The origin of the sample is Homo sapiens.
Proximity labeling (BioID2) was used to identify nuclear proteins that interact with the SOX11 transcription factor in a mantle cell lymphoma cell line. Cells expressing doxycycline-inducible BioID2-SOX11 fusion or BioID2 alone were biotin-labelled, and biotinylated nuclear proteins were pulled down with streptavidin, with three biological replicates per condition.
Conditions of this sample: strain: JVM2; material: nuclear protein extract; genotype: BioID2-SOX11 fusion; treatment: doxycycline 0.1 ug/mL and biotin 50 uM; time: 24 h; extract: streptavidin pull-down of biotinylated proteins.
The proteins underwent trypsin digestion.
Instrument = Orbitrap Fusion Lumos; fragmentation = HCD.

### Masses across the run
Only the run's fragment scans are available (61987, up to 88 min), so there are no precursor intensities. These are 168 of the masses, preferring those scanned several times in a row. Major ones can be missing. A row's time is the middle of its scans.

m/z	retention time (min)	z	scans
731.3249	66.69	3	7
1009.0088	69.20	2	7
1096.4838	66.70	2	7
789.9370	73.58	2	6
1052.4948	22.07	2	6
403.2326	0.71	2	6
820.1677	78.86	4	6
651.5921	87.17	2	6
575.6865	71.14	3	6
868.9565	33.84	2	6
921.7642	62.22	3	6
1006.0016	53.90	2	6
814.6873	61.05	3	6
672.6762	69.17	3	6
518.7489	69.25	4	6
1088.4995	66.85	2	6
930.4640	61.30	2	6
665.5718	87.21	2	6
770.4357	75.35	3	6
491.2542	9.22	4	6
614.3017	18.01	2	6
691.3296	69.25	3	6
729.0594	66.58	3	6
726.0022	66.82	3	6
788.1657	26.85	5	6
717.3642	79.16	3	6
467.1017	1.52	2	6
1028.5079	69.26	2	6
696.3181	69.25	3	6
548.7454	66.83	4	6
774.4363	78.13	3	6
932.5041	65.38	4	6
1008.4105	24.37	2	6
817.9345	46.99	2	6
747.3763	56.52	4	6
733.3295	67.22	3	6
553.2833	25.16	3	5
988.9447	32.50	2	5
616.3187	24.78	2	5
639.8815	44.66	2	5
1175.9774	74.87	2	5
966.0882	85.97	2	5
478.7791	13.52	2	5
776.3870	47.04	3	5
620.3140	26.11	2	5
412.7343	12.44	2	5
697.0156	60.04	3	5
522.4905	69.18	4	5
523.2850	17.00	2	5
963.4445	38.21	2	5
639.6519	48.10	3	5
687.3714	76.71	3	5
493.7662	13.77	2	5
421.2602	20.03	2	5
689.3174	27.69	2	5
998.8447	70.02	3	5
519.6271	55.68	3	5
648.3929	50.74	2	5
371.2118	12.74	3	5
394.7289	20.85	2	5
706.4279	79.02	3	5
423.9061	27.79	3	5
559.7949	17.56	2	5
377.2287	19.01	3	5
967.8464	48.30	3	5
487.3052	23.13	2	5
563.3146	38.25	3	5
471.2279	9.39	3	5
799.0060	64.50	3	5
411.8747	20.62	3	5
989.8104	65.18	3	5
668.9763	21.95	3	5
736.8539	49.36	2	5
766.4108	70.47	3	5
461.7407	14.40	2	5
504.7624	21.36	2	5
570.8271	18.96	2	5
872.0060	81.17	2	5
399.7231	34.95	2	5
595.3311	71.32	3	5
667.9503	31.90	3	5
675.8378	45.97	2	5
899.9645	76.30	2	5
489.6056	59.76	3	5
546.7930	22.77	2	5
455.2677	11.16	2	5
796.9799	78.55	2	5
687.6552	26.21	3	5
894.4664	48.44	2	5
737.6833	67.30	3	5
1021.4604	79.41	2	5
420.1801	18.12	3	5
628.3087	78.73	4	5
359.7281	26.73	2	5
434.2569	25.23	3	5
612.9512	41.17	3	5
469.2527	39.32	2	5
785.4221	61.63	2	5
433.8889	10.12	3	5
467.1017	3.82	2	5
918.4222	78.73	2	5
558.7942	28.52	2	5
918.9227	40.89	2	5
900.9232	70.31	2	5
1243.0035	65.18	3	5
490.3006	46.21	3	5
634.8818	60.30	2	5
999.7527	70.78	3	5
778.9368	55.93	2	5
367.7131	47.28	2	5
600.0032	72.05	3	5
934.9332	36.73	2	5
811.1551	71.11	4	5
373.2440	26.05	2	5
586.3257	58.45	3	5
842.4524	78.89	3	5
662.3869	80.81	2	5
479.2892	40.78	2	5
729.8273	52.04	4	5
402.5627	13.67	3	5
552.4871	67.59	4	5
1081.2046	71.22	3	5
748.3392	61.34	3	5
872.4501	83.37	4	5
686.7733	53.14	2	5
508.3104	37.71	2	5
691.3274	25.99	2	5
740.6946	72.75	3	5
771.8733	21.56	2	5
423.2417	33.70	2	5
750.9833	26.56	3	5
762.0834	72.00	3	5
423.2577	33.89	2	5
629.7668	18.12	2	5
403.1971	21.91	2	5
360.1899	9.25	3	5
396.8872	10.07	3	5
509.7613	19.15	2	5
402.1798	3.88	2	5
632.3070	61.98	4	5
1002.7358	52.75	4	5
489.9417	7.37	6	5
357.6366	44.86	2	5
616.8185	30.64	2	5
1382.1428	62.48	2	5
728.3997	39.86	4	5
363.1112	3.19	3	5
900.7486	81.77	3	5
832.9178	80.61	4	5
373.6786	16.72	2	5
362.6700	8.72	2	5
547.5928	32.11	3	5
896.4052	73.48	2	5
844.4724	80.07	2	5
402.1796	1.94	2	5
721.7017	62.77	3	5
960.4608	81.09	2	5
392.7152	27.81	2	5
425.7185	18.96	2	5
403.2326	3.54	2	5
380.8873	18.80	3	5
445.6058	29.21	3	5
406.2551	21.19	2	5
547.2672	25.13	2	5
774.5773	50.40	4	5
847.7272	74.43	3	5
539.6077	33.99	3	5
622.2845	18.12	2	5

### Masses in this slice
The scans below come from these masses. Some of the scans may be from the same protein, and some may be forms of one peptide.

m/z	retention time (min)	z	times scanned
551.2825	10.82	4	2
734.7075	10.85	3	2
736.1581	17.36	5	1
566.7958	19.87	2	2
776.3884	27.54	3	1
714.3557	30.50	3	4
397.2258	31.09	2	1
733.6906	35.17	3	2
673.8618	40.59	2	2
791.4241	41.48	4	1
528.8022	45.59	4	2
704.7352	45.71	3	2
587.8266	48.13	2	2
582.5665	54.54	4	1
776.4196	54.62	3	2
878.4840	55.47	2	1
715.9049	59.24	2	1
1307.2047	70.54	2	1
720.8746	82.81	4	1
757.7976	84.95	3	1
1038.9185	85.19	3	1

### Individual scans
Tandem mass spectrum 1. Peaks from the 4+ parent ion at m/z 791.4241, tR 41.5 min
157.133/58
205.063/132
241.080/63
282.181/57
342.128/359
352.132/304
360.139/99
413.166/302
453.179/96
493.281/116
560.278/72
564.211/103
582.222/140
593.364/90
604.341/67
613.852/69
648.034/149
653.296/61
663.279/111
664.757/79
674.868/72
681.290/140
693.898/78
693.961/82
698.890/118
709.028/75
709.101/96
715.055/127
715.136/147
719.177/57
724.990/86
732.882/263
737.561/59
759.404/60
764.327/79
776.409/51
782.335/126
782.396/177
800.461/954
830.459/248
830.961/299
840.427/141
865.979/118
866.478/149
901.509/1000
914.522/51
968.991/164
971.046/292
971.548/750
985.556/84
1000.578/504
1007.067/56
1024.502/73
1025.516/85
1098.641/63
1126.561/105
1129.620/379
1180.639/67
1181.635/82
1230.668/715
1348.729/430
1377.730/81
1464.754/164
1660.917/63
Candidate sequences:
#1 AIASLHHLAALQGSISQPQITGQGTLEHQR - 0.90
From: Integrator complex subunit 10 (INTS10, Q9NVR2)
Annotation: 732.88: y13++ | 1464.75: y13+ | 968.99: y18++ | 840.43: y7+ | 493.28: b10++ | 1126.56: y10+ | 1025.52: y9+ | 985.56: b10+ | 1181.64: b24-H2O++ | 1024.50: y19-NH3++ | 613.85: b12++ | 1098.64: b11+ | 157.13: a2+ | 914.52: b9+
Probably co-isolated: M(+15.99)GFTEVTPVTGASLR (2+), giving 205.06: b2+ | 352.13: b3+ | 453.18: b4+ | 582.22: b5+ | 604.34: y6+ | 681.29: b6+ | 782.34: b7+ | 800.46: y8+ | 901.51: y9+ | 1000.58: y10+ | 1129.62: y11+ | 1230.67: y12+ | 1377.73: y13+

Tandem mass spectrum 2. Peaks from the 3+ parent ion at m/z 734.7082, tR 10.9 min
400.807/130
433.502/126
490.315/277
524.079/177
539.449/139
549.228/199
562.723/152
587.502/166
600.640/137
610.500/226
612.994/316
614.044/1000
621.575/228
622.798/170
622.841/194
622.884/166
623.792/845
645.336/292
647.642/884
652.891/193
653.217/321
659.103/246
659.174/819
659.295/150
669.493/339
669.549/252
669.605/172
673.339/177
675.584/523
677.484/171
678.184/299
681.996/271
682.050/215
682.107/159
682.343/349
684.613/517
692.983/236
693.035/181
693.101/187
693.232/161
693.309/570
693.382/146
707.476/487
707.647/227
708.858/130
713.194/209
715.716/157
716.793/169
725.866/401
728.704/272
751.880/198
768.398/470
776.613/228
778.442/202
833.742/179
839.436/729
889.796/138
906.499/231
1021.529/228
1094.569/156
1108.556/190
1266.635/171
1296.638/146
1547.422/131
Candidate sequences:
#1 RPVSGVGDAPGTSN(+0.98)GATVSSTKR - 0.90
From: Zinc finger protein 592 (ZNF592, Q92610)
Annotation: 839.44: b9+ | 768.40: b8+ | 682.34: y14++ | 728.70: precursor-H2O+++ | 906.50: y9+ | 1021.53: y10+ | 778.44: y7+ | 1108.56: y11+ | 673.34: y14-H2O++ | 1266.64: y13+ | 1094.57: b12+ | 708.86: y15-H2O++

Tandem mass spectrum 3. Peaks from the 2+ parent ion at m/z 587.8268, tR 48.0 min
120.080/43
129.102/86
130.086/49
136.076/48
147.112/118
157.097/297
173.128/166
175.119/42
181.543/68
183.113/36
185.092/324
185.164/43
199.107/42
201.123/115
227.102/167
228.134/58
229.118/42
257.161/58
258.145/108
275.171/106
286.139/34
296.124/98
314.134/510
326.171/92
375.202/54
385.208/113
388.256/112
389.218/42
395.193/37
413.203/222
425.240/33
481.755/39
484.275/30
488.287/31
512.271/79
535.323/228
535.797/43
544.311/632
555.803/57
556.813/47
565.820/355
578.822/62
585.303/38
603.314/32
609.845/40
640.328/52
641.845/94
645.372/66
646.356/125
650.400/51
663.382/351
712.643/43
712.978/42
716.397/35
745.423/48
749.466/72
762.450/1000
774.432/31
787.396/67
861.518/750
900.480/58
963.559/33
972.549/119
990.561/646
Candidate sequences:
#1 SPEVVQFLQK - 0.99
From: Regulatory factor X-associated protein (RFXAP, O00287)
Annotation: 762.45: y6+ | 861.52: y7+ | 990.56: y8+ | 544.31: y9++ | 314.13: b3+ | 663.38: y5+ | 185.09: b2+ | 157.10: a2+ | 535.32: y4+ | 413.20: b4+ | 227.10: int(PE) | 646.36: y5-NH3+ | 972.55: y8-H2O+ | 147.11: y1+ | 201.12: int(EV-CO) | 385.21: a4+ | 388.26: y3+ | 258.15: y2-NH3+ | 275.17: y2+ | 296.12: b3-H2O+ | 326.17: int(PEV) | 129.10: y1-H2O+ | 512.27: b5+ | 787.40: b7+ | 578.82: precursor-H2O++ | 257.16: y2-H2O+ | 228.13: int(VQ) | 900.48: b8+ | 375.20: int(VQF) | 640.33: b6+ | 130.09: y1-NH3+ | 745.42: y6-NH3+ | 535.80: y9-NH3++ | 120.08: imm. F | 389.22: int(QFL) | 229.12: int(EV) | 199.11: int(PE-CO) | 395.19: b4-H2O+ | 286.14: a3+ | 425.24: int(PEVV) | 488.29: int(VQFL) | 484.28: a5+

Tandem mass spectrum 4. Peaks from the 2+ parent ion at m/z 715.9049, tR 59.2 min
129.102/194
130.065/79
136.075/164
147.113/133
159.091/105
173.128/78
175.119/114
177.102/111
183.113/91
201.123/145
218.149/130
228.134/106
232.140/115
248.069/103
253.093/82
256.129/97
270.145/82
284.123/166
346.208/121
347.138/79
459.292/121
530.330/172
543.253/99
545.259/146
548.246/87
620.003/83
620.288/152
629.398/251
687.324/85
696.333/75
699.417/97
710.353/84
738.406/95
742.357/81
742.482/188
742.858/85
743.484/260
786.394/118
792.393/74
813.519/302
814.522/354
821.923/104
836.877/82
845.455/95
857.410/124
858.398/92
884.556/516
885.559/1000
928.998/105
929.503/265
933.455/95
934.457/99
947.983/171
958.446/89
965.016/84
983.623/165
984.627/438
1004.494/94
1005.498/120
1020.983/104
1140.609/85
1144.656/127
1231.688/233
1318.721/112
Candidate sequences:
#1 LSSC(+57.02)VAALVALQAK - 0.99
From: Zinc finger protein 592 (ZNF592, Q92610)
Annotation: 884.56: y9+ | 813.52: y8+ | 629.40: y6+ | 129.10: y1-H2O+ | 742.48: y7+ | 530.33: y5+ | 983.62: y10+ | 201.12: b2+ | 147.11: y1+ | 218.15: y2+ | 346.21: y3+ | 459.29: y4+ | 183.11: b2-H2O+ | 270.15: b3-H2O+ | 347.14: int(SC(+57.02)V) | 173.13: a2+

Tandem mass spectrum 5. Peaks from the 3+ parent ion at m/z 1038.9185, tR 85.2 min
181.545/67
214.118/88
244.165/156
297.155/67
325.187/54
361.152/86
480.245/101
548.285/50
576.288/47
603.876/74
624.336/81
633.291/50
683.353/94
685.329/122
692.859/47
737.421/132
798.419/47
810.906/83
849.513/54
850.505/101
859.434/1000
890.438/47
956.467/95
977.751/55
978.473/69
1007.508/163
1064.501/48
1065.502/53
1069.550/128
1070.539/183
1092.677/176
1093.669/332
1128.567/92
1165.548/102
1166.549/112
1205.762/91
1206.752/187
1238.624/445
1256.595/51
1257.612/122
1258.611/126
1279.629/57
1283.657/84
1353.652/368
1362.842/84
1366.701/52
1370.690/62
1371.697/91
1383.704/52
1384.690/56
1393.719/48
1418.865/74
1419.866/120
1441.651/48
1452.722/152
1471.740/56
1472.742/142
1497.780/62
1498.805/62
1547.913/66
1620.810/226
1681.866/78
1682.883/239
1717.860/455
Candidate sequences:
#1 NDEELNKLLGGVTIAQGGVLPN(+0.98)IQAVLLPK - 0.55
#2 NDEELNKLLGGVTIAQGGVLPNIQ(+0.98)AVLLPK - 0.20
From: Histone H2AX (H2AX, P16104) (or a close relative), if the peptide is right
Annotation (top candidate): 1093.67: y10+ | 1206.75: y11+ | 244.17: y2+ | 1069.55: b9+ | 1419.87: y14+ | 1166.55: b11-NH3+ | 956.47: b8+ | 683.35: b13-H2O++ | 1362.84: y13+ | 603.88: y11++ | 1547.91: y15+ | 1383.70: b13+ | 1366.70: b13-NH3+

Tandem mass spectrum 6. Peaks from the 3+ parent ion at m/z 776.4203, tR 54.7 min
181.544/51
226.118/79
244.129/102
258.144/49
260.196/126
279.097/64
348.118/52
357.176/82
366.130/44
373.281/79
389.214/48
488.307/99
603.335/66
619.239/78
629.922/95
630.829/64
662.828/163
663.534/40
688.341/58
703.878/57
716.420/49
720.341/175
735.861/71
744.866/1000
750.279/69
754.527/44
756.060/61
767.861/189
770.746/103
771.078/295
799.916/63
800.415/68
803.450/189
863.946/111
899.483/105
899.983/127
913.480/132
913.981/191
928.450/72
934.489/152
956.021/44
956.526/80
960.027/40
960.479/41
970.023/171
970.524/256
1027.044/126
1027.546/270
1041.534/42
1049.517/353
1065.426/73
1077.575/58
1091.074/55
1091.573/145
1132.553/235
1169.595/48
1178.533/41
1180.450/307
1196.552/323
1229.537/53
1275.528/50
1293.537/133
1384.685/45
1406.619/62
Candidate sequences:
#1 TGSFGDRPARPTLLEQVLNQK - 0.90
From: Regulatory factor X-associated protein (RFXAP, O00287)
Annotation: 1027.55: b19++ M+1 | 970.52: b18++ M+1 | 913.98: b17++ M+1 | 970.02: b18++ | 913.48: b17++ | 1027.04: b19++ | 863.95: b16++ | 770.75: precursor-NH3+++ | 800.42: b15++ M+1 | 799.92: b15++ | 1091.07: b20++ | 258.14: y2-NH3+ | 389.21: y3+

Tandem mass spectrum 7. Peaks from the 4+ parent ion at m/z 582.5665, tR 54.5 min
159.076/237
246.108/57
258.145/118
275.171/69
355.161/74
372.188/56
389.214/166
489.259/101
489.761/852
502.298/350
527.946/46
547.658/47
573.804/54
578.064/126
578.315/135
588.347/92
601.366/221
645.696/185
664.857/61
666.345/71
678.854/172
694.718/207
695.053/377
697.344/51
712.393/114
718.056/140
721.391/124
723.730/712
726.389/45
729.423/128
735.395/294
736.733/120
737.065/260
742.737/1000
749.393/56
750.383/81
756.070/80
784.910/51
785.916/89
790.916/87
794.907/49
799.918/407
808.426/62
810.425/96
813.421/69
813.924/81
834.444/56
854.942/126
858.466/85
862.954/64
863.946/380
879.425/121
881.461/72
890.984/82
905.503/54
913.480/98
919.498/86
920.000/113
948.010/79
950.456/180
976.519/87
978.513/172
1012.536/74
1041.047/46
The same neutral mass as scan 6, at another charge and at about the same time. Recurring here: that scan's b15++, b16++, b17++ and y3+.
Candidate sequences:
#1 TGSFGDRPARPTLLEQVLNQK - 0.99
From: Regulatory factor X-associated protein (RFXAP, O00287)
Annotation: 742.74: y20+++ | 723.73: y19+++ | 799.92: b15++ | 863.95: b16++ | 695.05: y18+++ M+1 | 502.30: y4+ | 735.40: b14++ | 159.08: b2+ | 601.37: y5+ | 694.72: y18+++ | 645.70: y17+++ | 678.85: b13++ | 389.21: y3+ | 578.32: precursor-NH3++++ | 729.42: y6+ | 854.94: b16-H2O++ | 578.06: precursor-H2O++++ | 258.15: y2-NH3+ | 712.39: y6-NH3+ | 913.48: b17++ | 588.35: y15+++ | 790.92: b15-H2O++ | 858.47: y7+ | 275.17: y2+ | 246.11: b3+ | 372.19: y3-NH3+ | 726.39: b14-H2O++

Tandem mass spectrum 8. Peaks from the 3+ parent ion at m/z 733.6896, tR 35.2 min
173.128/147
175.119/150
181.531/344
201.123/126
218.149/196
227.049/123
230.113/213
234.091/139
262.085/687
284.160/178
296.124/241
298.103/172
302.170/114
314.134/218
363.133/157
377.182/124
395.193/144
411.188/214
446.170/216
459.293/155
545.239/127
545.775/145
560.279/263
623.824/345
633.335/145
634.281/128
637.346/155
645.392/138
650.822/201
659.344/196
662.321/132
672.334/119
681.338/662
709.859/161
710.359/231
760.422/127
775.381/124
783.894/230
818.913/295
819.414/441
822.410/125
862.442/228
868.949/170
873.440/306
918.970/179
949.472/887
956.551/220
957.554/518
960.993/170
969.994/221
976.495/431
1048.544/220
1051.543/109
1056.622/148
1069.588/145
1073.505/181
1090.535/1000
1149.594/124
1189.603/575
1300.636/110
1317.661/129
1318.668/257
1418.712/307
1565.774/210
Candidate sequences:
#1 TC(+57.02)TTVAFTQVNSEDK(+58.01)GALAK - 0.75
From: Large ribosomal subunit protein eL8 (RPL7A, P62424), if the peptide is right
Annotation: 1090.54: y10+ | 262.09: b2+ | 1189.60: y11+ | 819.41: y15++ M+1 | 976.50: y9+ | 1418.71: y13+ | 818.91: y15++ | 710.36: y13++ M+1 | 446.17: b4-H2O+ | 230.11: int(TQ) | 1565.77: y14+ | 650.82: y12-NH3++ | 218.15: y2+ | 1073.51: y10-NH3+ | 918.97: y17++ | 284.16: int(TTV-H2O) | 709.86: y13++ | 363.13: b3+ | 459.29: y5+ | 545.78: y10++ | 234.09: a2+ | 645.39: y6+ | 1317.66: y12+ | 634.28: b6+ | 545.24: b5-H2O+ | 760.42: y7+ | 201.12: y2-NH3+ | 377.18: int(FTQ) | 302.17: int(TTV) | 1300.64: y12-NH3+

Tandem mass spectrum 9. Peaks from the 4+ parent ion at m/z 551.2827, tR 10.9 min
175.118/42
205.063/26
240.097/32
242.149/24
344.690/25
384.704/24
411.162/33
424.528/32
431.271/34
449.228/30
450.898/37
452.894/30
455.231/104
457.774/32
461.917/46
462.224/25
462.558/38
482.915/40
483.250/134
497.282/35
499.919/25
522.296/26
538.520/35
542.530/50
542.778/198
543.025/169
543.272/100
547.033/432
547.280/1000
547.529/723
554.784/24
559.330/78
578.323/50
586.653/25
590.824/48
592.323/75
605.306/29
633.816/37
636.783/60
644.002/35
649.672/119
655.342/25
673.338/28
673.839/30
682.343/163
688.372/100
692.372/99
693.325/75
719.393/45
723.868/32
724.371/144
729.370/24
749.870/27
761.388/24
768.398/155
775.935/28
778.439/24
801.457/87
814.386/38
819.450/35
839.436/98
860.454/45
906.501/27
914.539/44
The same neutral mass as scan 2, at another charge and at about the same time. The peaks in common include scan 2's b8+, b9+, y7+, y9+ and y14++.
Candidate sequences:
#1 RPVSGVGDAPGTSN(+0.98)GATVSSTKR - 0.85
From: Zinc finger protein 592 (ZNF592, Q92610)
Annotation: 682.34: y14++ | 768.40: b8+ | 455.23: y14+++ | 839.44: b9+ | 578.32: y5+ | 175.12: y1+ | 633.82: y13++ | 497.28: b5+ | 673.84: y14-H2O++ M+1 | 605.31: y12++ | 673.34: y14-H2O++ | 906.50: y9+ | 554.78: y11++ | 384.70: b8++ | 778.44: y7+

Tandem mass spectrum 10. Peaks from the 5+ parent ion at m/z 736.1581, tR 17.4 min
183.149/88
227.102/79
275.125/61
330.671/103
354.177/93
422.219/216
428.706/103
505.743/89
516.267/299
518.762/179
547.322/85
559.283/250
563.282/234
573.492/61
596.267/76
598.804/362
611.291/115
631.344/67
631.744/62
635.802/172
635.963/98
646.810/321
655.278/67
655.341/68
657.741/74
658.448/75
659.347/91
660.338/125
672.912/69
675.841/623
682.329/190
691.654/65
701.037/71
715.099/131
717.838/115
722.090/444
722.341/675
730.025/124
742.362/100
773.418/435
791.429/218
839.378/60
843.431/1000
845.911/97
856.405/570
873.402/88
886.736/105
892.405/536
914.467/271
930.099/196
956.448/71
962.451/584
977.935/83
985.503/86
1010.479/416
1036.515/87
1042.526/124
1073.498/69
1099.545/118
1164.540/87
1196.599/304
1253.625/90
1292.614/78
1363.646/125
Candidate sequences:
#1 EPKPEPLPLGSQQEHEQSGQNTVEPHKDPDATR picked at isotope +1 - 0.90
From: Zinc finger protein 592 (ZNF592, Q92610)
Annotation: 962.45: y26+++ | 892.41: y24+++ | 773.42: b7-H2O+ | 559.28: y5+ | 563.28: b5-H2O+ | 791.43: b7+ | 930.10: y25+++ | 518.76: y9++ | 660.34: b6-H2O+ | 330.67: b6-H2O++ | 873.40: y23+++ | 1036.52: y9+ | 227.10: b2+ | 1073.50: y19++

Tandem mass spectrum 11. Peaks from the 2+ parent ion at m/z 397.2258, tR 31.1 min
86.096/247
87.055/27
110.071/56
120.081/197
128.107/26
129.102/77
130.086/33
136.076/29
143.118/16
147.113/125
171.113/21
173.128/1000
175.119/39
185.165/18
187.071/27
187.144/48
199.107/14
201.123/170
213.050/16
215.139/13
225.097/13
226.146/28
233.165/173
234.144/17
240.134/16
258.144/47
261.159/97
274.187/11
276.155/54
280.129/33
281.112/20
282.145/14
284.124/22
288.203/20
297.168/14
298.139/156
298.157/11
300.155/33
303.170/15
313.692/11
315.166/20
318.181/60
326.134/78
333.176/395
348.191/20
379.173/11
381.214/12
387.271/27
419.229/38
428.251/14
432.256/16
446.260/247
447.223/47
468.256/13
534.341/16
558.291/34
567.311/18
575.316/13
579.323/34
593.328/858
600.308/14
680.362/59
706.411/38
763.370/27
Candidate sequences:
#1 SLFIGEK - 0.99
From: RNA-binding protein 34 (RBM34, P42696)
Annotation: 173.13: a2+ | 593.33: y5+ | 333.18: y3+ | 86.10: imm. L/I | 446.26: y4+ | 120.08: imm. F | 233.17: int(LF-CO) | 201.12: b2+ | 147.11: y1+ | 261.16: int(LF) | 129.10: y1-H2O+ | 318.18: int(FIG) | 276.16: y2+ | 447.22: int(FIGE) | 258.14: y2-H2O+ | 706.41: y6+ | 300.16: int(IGE) | 130.09: y1-NH3+ | 187.07: int(GE) | 171.11: int(IG) | 315.17: y3-H2O+ | 348.19: b3+ | 143.12: int(IG-CO) | 282.15: int(IGE-H2O) | 428.25: y4-H2O+ | 297.17: y5++ | 575.32: y5-H2O+

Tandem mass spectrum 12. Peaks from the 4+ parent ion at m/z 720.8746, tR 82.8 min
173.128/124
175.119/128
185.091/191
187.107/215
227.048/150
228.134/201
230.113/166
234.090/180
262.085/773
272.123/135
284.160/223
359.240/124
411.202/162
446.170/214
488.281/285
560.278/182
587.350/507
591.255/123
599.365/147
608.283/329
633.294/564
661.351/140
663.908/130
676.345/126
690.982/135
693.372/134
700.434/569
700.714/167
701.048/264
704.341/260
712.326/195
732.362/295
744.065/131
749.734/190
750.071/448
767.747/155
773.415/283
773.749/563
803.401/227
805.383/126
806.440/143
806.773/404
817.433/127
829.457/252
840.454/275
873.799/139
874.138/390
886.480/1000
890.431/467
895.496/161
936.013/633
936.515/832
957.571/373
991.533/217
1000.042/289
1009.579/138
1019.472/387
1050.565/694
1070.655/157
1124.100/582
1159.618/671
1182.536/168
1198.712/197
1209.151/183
Candidate sequences:
#1 TC(+57.02)TTVAFTQVNSEDKGALAK(+58.01)LVEAIR - 0.75
From: Large ribosomal subunit protein eL8 (RPL7A, P62424), if the peptide is right
Annotation: 886.48: y16++ | 936.52: y17++ M+1 | 262.09: b2+ | 1050.57: y19++ | 1159.62: y21++ | 936.01: y17++ | 1124.10: y20++ | 700.43: y6+ | 773.75: y21+++ M+1 | 587.35: y5+ | 750.07: y20+++ M+1 | 806.77: y22+++ M+1 | 874.14: y24+++ M+1 | 957.57: y8+ | 1000.04: y18++ | 488.28: y4+ | 773.42: y21+++ | 701.05: y19+++ M+1 | 829.46: y15++ | 991.53: y18-NH3++ | 446.17: b4-H2O+ | 228.13: int(QV) | 1198.71: y11+ | 749.73: y20+++ | 1209.15: y22++ | 234.09: a2+ | 700.71: y19+++ | 230.11: int(TQ) | 1070.66: y9+ | 806.44: y22+++ | 873.80: y24+++ | 663.91: y12++ | 175.12: y1+ | 359.24: y3+

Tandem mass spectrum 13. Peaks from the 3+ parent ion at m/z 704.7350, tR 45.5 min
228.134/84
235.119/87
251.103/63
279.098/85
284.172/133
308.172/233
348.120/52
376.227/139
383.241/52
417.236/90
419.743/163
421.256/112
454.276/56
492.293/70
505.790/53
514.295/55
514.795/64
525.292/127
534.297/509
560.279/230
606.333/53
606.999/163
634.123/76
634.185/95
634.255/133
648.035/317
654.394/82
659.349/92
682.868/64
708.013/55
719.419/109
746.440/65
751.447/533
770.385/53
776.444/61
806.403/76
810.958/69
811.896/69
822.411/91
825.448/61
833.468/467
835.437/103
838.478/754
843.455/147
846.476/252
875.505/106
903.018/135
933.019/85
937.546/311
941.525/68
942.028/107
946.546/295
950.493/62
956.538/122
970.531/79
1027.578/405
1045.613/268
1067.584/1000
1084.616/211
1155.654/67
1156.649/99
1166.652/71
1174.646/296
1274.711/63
Candidate sequences:
#1 AVHLANLNLVPHSVAASVTAK - 0.99
From: Zinc finger protein 592 (ZNF592, Q92610)
Annotation: 1067.58: y11+ | 534.30: y11++ | 833.47: b8+ | 648.04: y19+++ | 946.55: b9+ | 1045.61: b10+ | 846.48: y17++ | 308.17: b3+ | 903.02: y18++ | 525.29: y11-H2O++ | 421.26: b4+ | 719.42: b7+ | 417.24: b8++ | 970.53: y10+ | 1166.65: y12+ | 492.29: b5+ | 810.96: y16++ | 746.44: y8+ | 514.80: b10-NH3++ | 606.33: b6+

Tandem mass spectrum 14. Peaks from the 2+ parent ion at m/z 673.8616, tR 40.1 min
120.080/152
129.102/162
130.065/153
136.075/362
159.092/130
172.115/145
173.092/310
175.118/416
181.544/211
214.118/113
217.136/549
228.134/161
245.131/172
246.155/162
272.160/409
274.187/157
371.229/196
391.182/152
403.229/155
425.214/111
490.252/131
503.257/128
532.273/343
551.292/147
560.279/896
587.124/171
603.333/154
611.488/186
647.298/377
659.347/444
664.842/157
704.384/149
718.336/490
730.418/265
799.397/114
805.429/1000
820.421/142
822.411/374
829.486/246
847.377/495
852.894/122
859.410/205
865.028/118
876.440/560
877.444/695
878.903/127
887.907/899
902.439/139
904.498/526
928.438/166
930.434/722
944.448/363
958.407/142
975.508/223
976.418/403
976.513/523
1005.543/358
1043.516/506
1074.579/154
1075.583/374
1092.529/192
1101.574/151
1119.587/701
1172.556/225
Candidate sequences:
#1 AGVNTVTTLVEN(+0.98)K - 0.98
From: Large ribosomal subunit protein eL8 (RPL7A, P62424)
Annotation: 805.43: y7+ | 1119.59: y10+ | 904.50: y8+ | 1005.54: y9+ | 129.10: y1-H2O+ | 228.13: b3+ | 603.33: y5+ | 391.18: y3+ | 1101.57: y10-H2O+ | 704.38: y6+ | 551.29: y10-H2O++ | 490.25: y4+ | 425.21: b5-H2O+

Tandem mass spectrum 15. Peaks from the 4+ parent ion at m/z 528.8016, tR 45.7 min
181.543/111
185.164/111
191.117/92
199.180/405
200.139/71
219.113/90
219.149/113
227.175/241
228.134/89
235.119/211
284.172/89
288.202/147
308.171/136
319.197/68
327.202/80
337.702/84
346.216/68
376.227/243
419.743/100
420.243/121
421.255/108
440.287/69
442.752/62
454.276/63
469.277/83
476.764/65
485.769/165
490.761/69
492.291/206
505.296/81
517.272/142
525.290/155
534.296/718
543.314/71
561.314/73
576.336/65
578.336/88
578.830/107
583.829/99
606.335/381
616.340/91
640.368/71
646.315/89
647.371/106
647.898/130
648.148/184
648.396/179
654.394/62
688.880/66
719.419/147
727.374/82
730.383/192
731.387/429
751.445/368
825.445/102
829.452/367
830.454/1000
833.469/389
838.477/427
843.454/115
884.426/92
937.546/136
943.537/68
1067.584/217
The same neutral mass as scan 13, at another charge and at about the same time. Shared peaks include scan 13's b3+, b4+, b5+, b6+, b7+, b8+, y11+ and y11++.
Candidate sequences:
#1 AVHLANLNLVPHSVAASVTAK - 0.99
From: Zinc finger protein 592 (ZNF592, Q92610)
Annotation: 534.30: y11++ | 833.47: b8+ | 606.34: b6+ | 1067.58: y11+ | 492.29: b5+ | 485.77: y10++ | 525.29: y11-H2O++ | 719.42: b7+ | 308.17: b3+ | 421.26: b4+ | 647.37: y7+ | 583.83: y12++ | 578.34: a6+ | 505.30: y5+ | 327.20: int(NLV) | 640.37: b12++ | 200.14: y2-H2O+ | 319.20: y3+ | 688.88: y14-NH3++ | 576.34: y6+ | 476.76: y10-H2O++
Probably co-isolated: LIVNVNDLR (2+), giving 227.18: b2+ | 288.20: y2+ | 440.29: b4+ | 517.27: y4+ | 616.34: y5+ | 730.38: y6+ | 829.45: y7+

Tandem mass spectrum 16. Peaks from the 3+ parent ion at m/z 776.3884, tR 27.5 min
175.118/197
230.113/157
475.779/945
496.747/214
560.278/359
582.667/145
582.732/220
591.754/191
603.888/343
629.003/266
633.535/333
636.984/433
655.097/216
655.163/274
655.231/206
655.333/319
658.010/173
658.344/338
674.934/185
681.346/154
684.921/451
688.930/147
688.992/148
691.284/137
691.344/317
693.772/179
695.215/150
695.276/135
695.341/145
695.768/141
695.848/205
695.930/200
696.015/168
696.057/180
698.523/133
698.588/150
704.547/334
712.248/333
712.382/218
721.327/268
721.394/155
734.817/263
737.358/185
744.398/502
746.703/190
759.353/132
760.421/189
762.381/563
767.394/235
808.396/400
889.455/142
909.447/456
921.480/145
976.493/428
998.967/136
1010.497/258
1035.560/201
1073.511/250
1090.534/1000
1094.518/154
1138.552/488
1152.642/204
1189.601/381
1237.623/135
Candidate sequences:
#1 KTC(+57.02)TTVAFTQVNSEDK(+58.01)GALAK - 0.70
From: Large ribosomal subunit protein eL8 (RPL7A, P62424), if the peptide is right
Annotation: 1090.53: y10+ | 762.38: b7+ | 1138.55: b10+ | 909.45: b8+ | 976.49: y9+ | 1189.60: y11+ | 691.34: b6+ | 1010.50: b9+ | 1073.51: y10-NH3+ | 496.75: b9-H2O++ | 760.42: y7+ | 889.46: y8+ | 998.97: b18++ | 1237.62: b11+

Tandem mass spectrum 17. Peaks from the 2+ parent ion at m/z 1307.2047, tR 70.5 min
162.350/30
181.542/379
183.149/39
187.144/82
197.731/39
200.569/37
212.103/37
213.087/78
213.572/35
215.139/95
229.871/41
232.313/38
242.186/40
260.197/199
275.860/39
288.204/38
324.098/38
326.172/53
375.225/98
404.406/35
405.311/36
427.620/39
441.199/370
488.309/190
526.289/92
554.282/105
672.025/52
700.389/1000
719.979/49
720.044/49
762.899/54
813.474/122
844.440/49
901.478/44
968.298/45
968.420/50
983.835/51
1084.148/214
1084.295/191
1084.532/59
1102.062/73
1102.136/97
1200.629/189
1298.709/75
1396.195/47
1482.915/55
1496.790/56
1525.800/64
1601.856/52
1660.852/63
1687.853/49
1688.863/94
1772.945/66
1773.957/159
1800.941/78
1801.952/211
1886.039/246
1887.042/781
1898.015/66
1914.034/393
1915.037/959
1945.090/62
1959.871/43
Candidate sequences:
#1 TLVQNNC(+57.02)LTRPNIYLIPDIDLK - 0.90
From: SWI/SNF complex subunit SMARCC1 (SMARCC1, Q92922)
Annotation: 700.39: y6+ | 1914.03: b16+ | 441.20: int(PDID) | 1886.04: a16+ | 260.20: y2+ | 488.31: y4+ | 1200.63: b10+ | 813.47: y7+ | 554.28: int(PDIDL) | 375.23: y3+ | 215.14: b2+ | 1688.86: b14+ M+1 | 187.14: a2+ | 1800.94: b15+ | 1298.71: precursor-NH3++ | 1772.95: a15+ | 762.90: b13++ | 326.17: int(IPD) | 844.44: b14++ | 1687.85: b14+ | 242.19: y2-H2O+

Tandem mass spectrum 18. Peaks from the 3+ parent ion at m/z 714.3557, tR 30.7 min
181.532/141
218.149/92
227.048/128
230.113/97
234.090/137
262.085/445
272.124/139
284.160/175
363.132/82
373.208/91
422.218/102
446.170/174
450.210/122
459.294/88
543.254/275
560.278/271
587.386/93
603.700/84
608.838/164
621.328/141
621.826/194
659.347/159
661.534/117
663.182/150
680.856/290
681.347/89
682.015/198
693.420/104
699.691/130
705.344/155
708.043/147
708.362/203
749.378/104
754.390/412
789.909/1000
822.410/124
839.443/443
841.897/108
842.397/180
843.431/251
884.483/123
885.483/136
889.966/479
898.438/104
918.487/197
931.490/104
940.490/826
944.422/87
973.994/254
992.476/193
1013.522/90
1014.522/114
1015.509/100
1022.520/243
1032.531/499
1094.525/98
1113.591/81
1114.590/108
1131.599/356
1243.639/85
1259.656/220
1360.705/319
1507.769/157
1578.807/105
Candidate sequences:
#1 TC(+57.02)TTVAFTQVNSEDKGALAK - 0.99
From: Large ribosomal subunit protein eL8 (RPL7A, P62424)
Annotation: 789.91: y15++ | 940.49: y18++ | 1032.53: y10+ | 889.97: y17++ | 262.09: b2+ | 839.44: y16++ | 754.39: y14++ | 1131.60: y11+ | 1360.71: y13+ | 680.86: y13++ | 1259.66: y12+ | 918.49: y9+ | 621.83: y12-H2O++ M+1 | 446.17: b4-H2O+ | 1507.77: y14+ | 621.33: y12-H2O++ | 234.09: a2+ | 1014.52: y10-H2O+ | 1114.59: y11-H2O+ M+1 | 1578.81: y15+ | 931.49: y18-H2O++ | 1015.51: y10-NH3+ | 230.11: int(TQ) | 587.39: y6+ | 218.15: y2+ | 373.21: int(TTVA) | 459.29: y5+ | 363.13: b3+ | 1113.59: y11-H2O+

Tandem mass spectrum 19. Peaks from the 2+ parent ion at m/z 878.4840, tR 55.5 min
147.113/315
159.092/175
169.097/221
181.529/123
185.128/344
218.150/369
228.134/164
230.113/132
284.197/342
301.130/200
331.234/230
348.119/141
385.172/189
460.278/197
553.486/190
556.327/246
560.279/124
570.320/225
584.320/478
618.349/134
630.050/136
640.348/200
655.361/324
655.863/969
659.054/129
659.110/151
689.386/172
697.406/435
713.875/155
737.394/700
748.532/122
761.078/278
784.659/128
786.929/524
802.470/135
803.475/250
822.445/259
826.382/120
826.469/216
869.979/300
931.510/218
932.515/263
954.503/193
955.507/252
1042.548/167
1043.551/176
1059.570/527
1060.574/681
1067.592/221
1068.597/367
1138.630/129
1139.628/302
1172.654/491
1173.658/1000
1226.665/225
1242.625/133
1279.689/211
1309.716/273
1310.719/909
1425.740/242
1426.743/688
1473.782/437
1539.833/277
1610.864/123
Candidate sequences:
#1 IAVYHLQELASAELAK - 0.99
From: Zinc finger protein 512 (ZNF512, Q96ME7)
Annotation: 1060.57: y10+ M+1 | 1059.57: y10+ | 1172.65: y11+ | 584.32: b5+ | 697.41: b6+ | 218.15: y2+ | 185.13: b2+ | 284.20: b3+ | 655.36: y12++ | 147.11: y1+ | 869.98: precursor-NH3++ | 1309.72: y12+ | 556.33: a5+ | 1425.74: b13+ | 331.23: y3+ | 1067.59: b9+ | 931.51: y9+ | 460.28: y4+ | 954.50: b8+ | 1043.55: y10-NH3+ M+1 | 689.39: y7+ | 1042.55: y10-NH3+ | 802.47: y8+ | 618.35: y6+ | 230.11: int(ASA) | 1138.63: b10+

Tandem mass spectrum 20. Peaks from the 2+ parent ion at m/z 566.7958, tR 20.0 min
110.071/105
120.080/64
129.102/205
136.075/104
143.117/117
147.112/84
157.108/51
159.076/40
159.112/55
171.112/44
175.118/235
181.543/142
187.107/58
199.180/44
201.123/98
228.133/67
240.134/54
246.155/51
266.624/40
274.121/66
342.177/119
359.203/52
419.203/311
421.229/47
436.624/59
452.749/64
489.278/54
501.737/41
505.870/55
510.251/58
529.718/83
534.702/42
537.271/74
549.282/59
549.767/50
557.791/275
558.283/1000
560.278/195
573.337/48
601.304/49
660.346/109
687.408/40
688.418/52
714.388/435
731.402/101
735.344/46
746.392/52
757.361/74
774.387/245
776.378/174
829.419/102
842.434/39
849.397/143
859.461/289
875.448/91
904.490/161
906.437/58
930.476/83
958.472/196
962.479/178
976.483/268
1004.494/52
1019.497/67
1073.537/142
Candidate sequences:
#1 RFDLQNPSR - 0.99
From: SWI/SNF complex subunit SMARCC1 (SMARCC1, Q92922)
Annotation: 558.28: precursor-NH3++ | 714.39: y6+ | 419.20: b3+ | 557.79: precursor-H2O++ | 976.48: y8+ | 774.39: b6+ | 175.12: y1+ | 958.47: b8+ | 342.18: y3-NH3+ | 660.35: b5+ | 829.42: y7+ | 930.48: a8+ | 757.36: b6-NH3+ | 120.08: imm. F | 746.39: a6+ | 359.20: y3+ | 157.11: y1-H2O+ | 601.30: y5+

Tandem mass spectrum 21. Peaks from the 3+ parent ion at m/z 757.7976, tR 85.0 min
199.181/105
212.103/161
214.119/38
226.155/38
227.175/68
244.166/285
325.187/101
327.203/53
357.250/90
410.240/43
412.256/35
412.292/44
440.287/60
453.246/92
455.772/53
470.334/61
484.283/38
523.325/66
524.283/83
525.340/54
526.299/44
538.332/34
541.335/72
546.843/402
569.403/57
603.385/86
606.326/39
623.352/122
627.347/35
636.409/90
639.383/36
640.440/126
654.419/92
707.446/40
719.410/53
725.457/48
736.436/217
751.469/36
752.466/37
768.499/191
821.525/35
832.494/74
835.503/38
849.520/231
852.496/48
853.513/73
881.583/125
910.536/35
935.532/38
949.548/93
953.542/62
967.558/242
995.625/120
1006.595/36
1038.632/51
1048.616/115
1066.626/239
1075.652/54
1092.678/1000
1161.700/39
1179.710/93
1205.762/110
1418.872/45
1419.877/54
Candidate sequences:
#1 LLGGVTIAQGGVLPNIQAVLLPK - 0.99
From: Histone H2AX (H2AX, P16104) (or a close relative)
Annotation: 1092.68: y10+ | 546.84: y10++ | 244.17: y2+ | 967.56: b11+ | 1066.63: b12+ | 768.50: y7+ | 212.10: int(PN) | 640.44: y6+ | 881.58: y8+ | 623.35: int(PNIQAV) | 995.63: y9+ | 1048.62: b12-H2O+ | 1205.76: y11+ | 199.18: a2+ | 325.19: int(LPN) | 1179.71: b13+ | 949.55: b11-H2O+ | 654.42: b7+ | 453.25: int(PNIQ) | 357.25: y3+ | 636.41: b7-H2O+ | 603.39: y11++ | 524.28: int(PNIQA) | 853.51: b9+ | 541.34: b6+ | 227.18: b2+ | 523.33: b6-H2O+ | 470.33: y4+ | 440.29: b5+ | 569.40: y5+ | 1419.88: y14+ M+1 | 1075.65: y10-NH3+ | 327.20: int(LGGV) | 1038.63: a12+ | 725.46: b8+ | 1418.87: y14+ | 412.29: a5+ | 707.45: b8-H2O+ | 1161.70: b13-H2O+ | 226.16: y2-H2O+ | 214.12: int(GGV) | 835.50: b9-H2O+ | 751.47: y7-NH3+ | 910.54: b10+ | 412.26: int(IQAV) | 538.33: y10-NH3++

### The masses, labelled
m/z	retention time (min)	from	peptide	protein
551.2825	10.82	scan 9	RPVSGVGDAPGTSN(+0.98)GATVSSTKR	ZNF592
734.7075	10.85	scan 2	RPVSGVGDAPGTSN(+0.98)GATVSSTKR	ZNF592
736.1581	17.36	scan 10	EPKPEPLPLGSQQEHEQSGQNTVEPHKDPDATR picked at isotope +1	ZNF592
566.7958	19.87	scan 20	RFDLQNPSR	SMARCC1
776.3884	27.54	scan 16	KTC(+57.02)TTVAFTQVNSEDK(+58.01)GALAK (uncertain)	RPL7A, if the peptide is right
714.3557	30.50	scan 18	TC(+57.02)TTVAFTQVNSEDKGALAK	RPL7A
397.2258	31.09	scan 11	SLFIGEK	RBM34
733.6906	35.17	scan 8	TC(+57.02)TTVAFTQVNSEDK(+58.01)GALAK (uncertain)	RPL7A, if the peptide is right
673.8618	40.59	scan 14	AGVNTVTTLVEN(+0.98)K	RPL7A
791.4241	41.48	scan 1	AIASLHHLAALQGSISQPQITGQGTLEHQR	INTS10
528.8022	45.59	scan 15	AVHLANLNLVPHSVAASVTAK	ZNF592
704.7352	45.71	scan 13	AVHLANLNLVPHSVAASVTAK	ZNF592
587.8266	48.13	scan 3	SPEVVQFLQK	RFXAP
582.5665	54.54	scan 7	TGSFGDRPARPTLLEQVLNQK	RFXAP
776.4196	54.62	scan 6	TGSFGDRPARPTLLEQVLNQK	RFXAP
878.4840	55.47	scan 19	IAVYHLQELASAELAK	ZNF512
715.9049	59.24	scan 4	LSSC(+57.02)VAALVALQAK	ZNF592
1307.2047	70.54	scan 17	TLVQNNC(+57.02)LTRPNIYLIPDIDLK	SMARCC1
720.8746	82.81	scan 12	TC(+57.02)TTVAFTQVNSEDKGALAK(+58.01)LVEAIR (uncertain)	RPL7A, if the peptide is right
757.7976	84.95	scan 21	LLGGVTIAQGGVLPNIQAVLLPK	H2AX (or a close relative)
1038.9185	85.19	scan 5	NDEELNKLLGGVTIAQGGVLPN(+0.98)IQAVLLPK (uncertain)	H2AX (or a close relative), if the peptide is right

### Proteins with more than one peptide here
- Scans 2, 4, 9, 10, 13 and 15: 4 peptides of Zinc finger protein 592 (ZNF592, Q92610). These scans cover residues 204-236, 281-294, 502-522 and 1097-1119 of its 1267 residues.
- Scans 3, 6 and 7: 2 peptides of Regulatory factor X-associated protein (RFXAP, O00287). These scans cover residues 214-234 and 241-250 of its 272 residues.
- Scans 14 and 18: 2 peptides of Large ribosomal subunit protein eL8 (RPL7A, P62424). These scans cover residues 138-150 and 198-217 of its 266 residues. Scans 8, 12 and 16 may belong here too.
- Scans 17 and 20: 2 peptides of SWI/SNF complex subunit SMARCC1 (SMARCC1, Q92922). These scans cover residues 136-144 and 158-179 of its 1105 residues.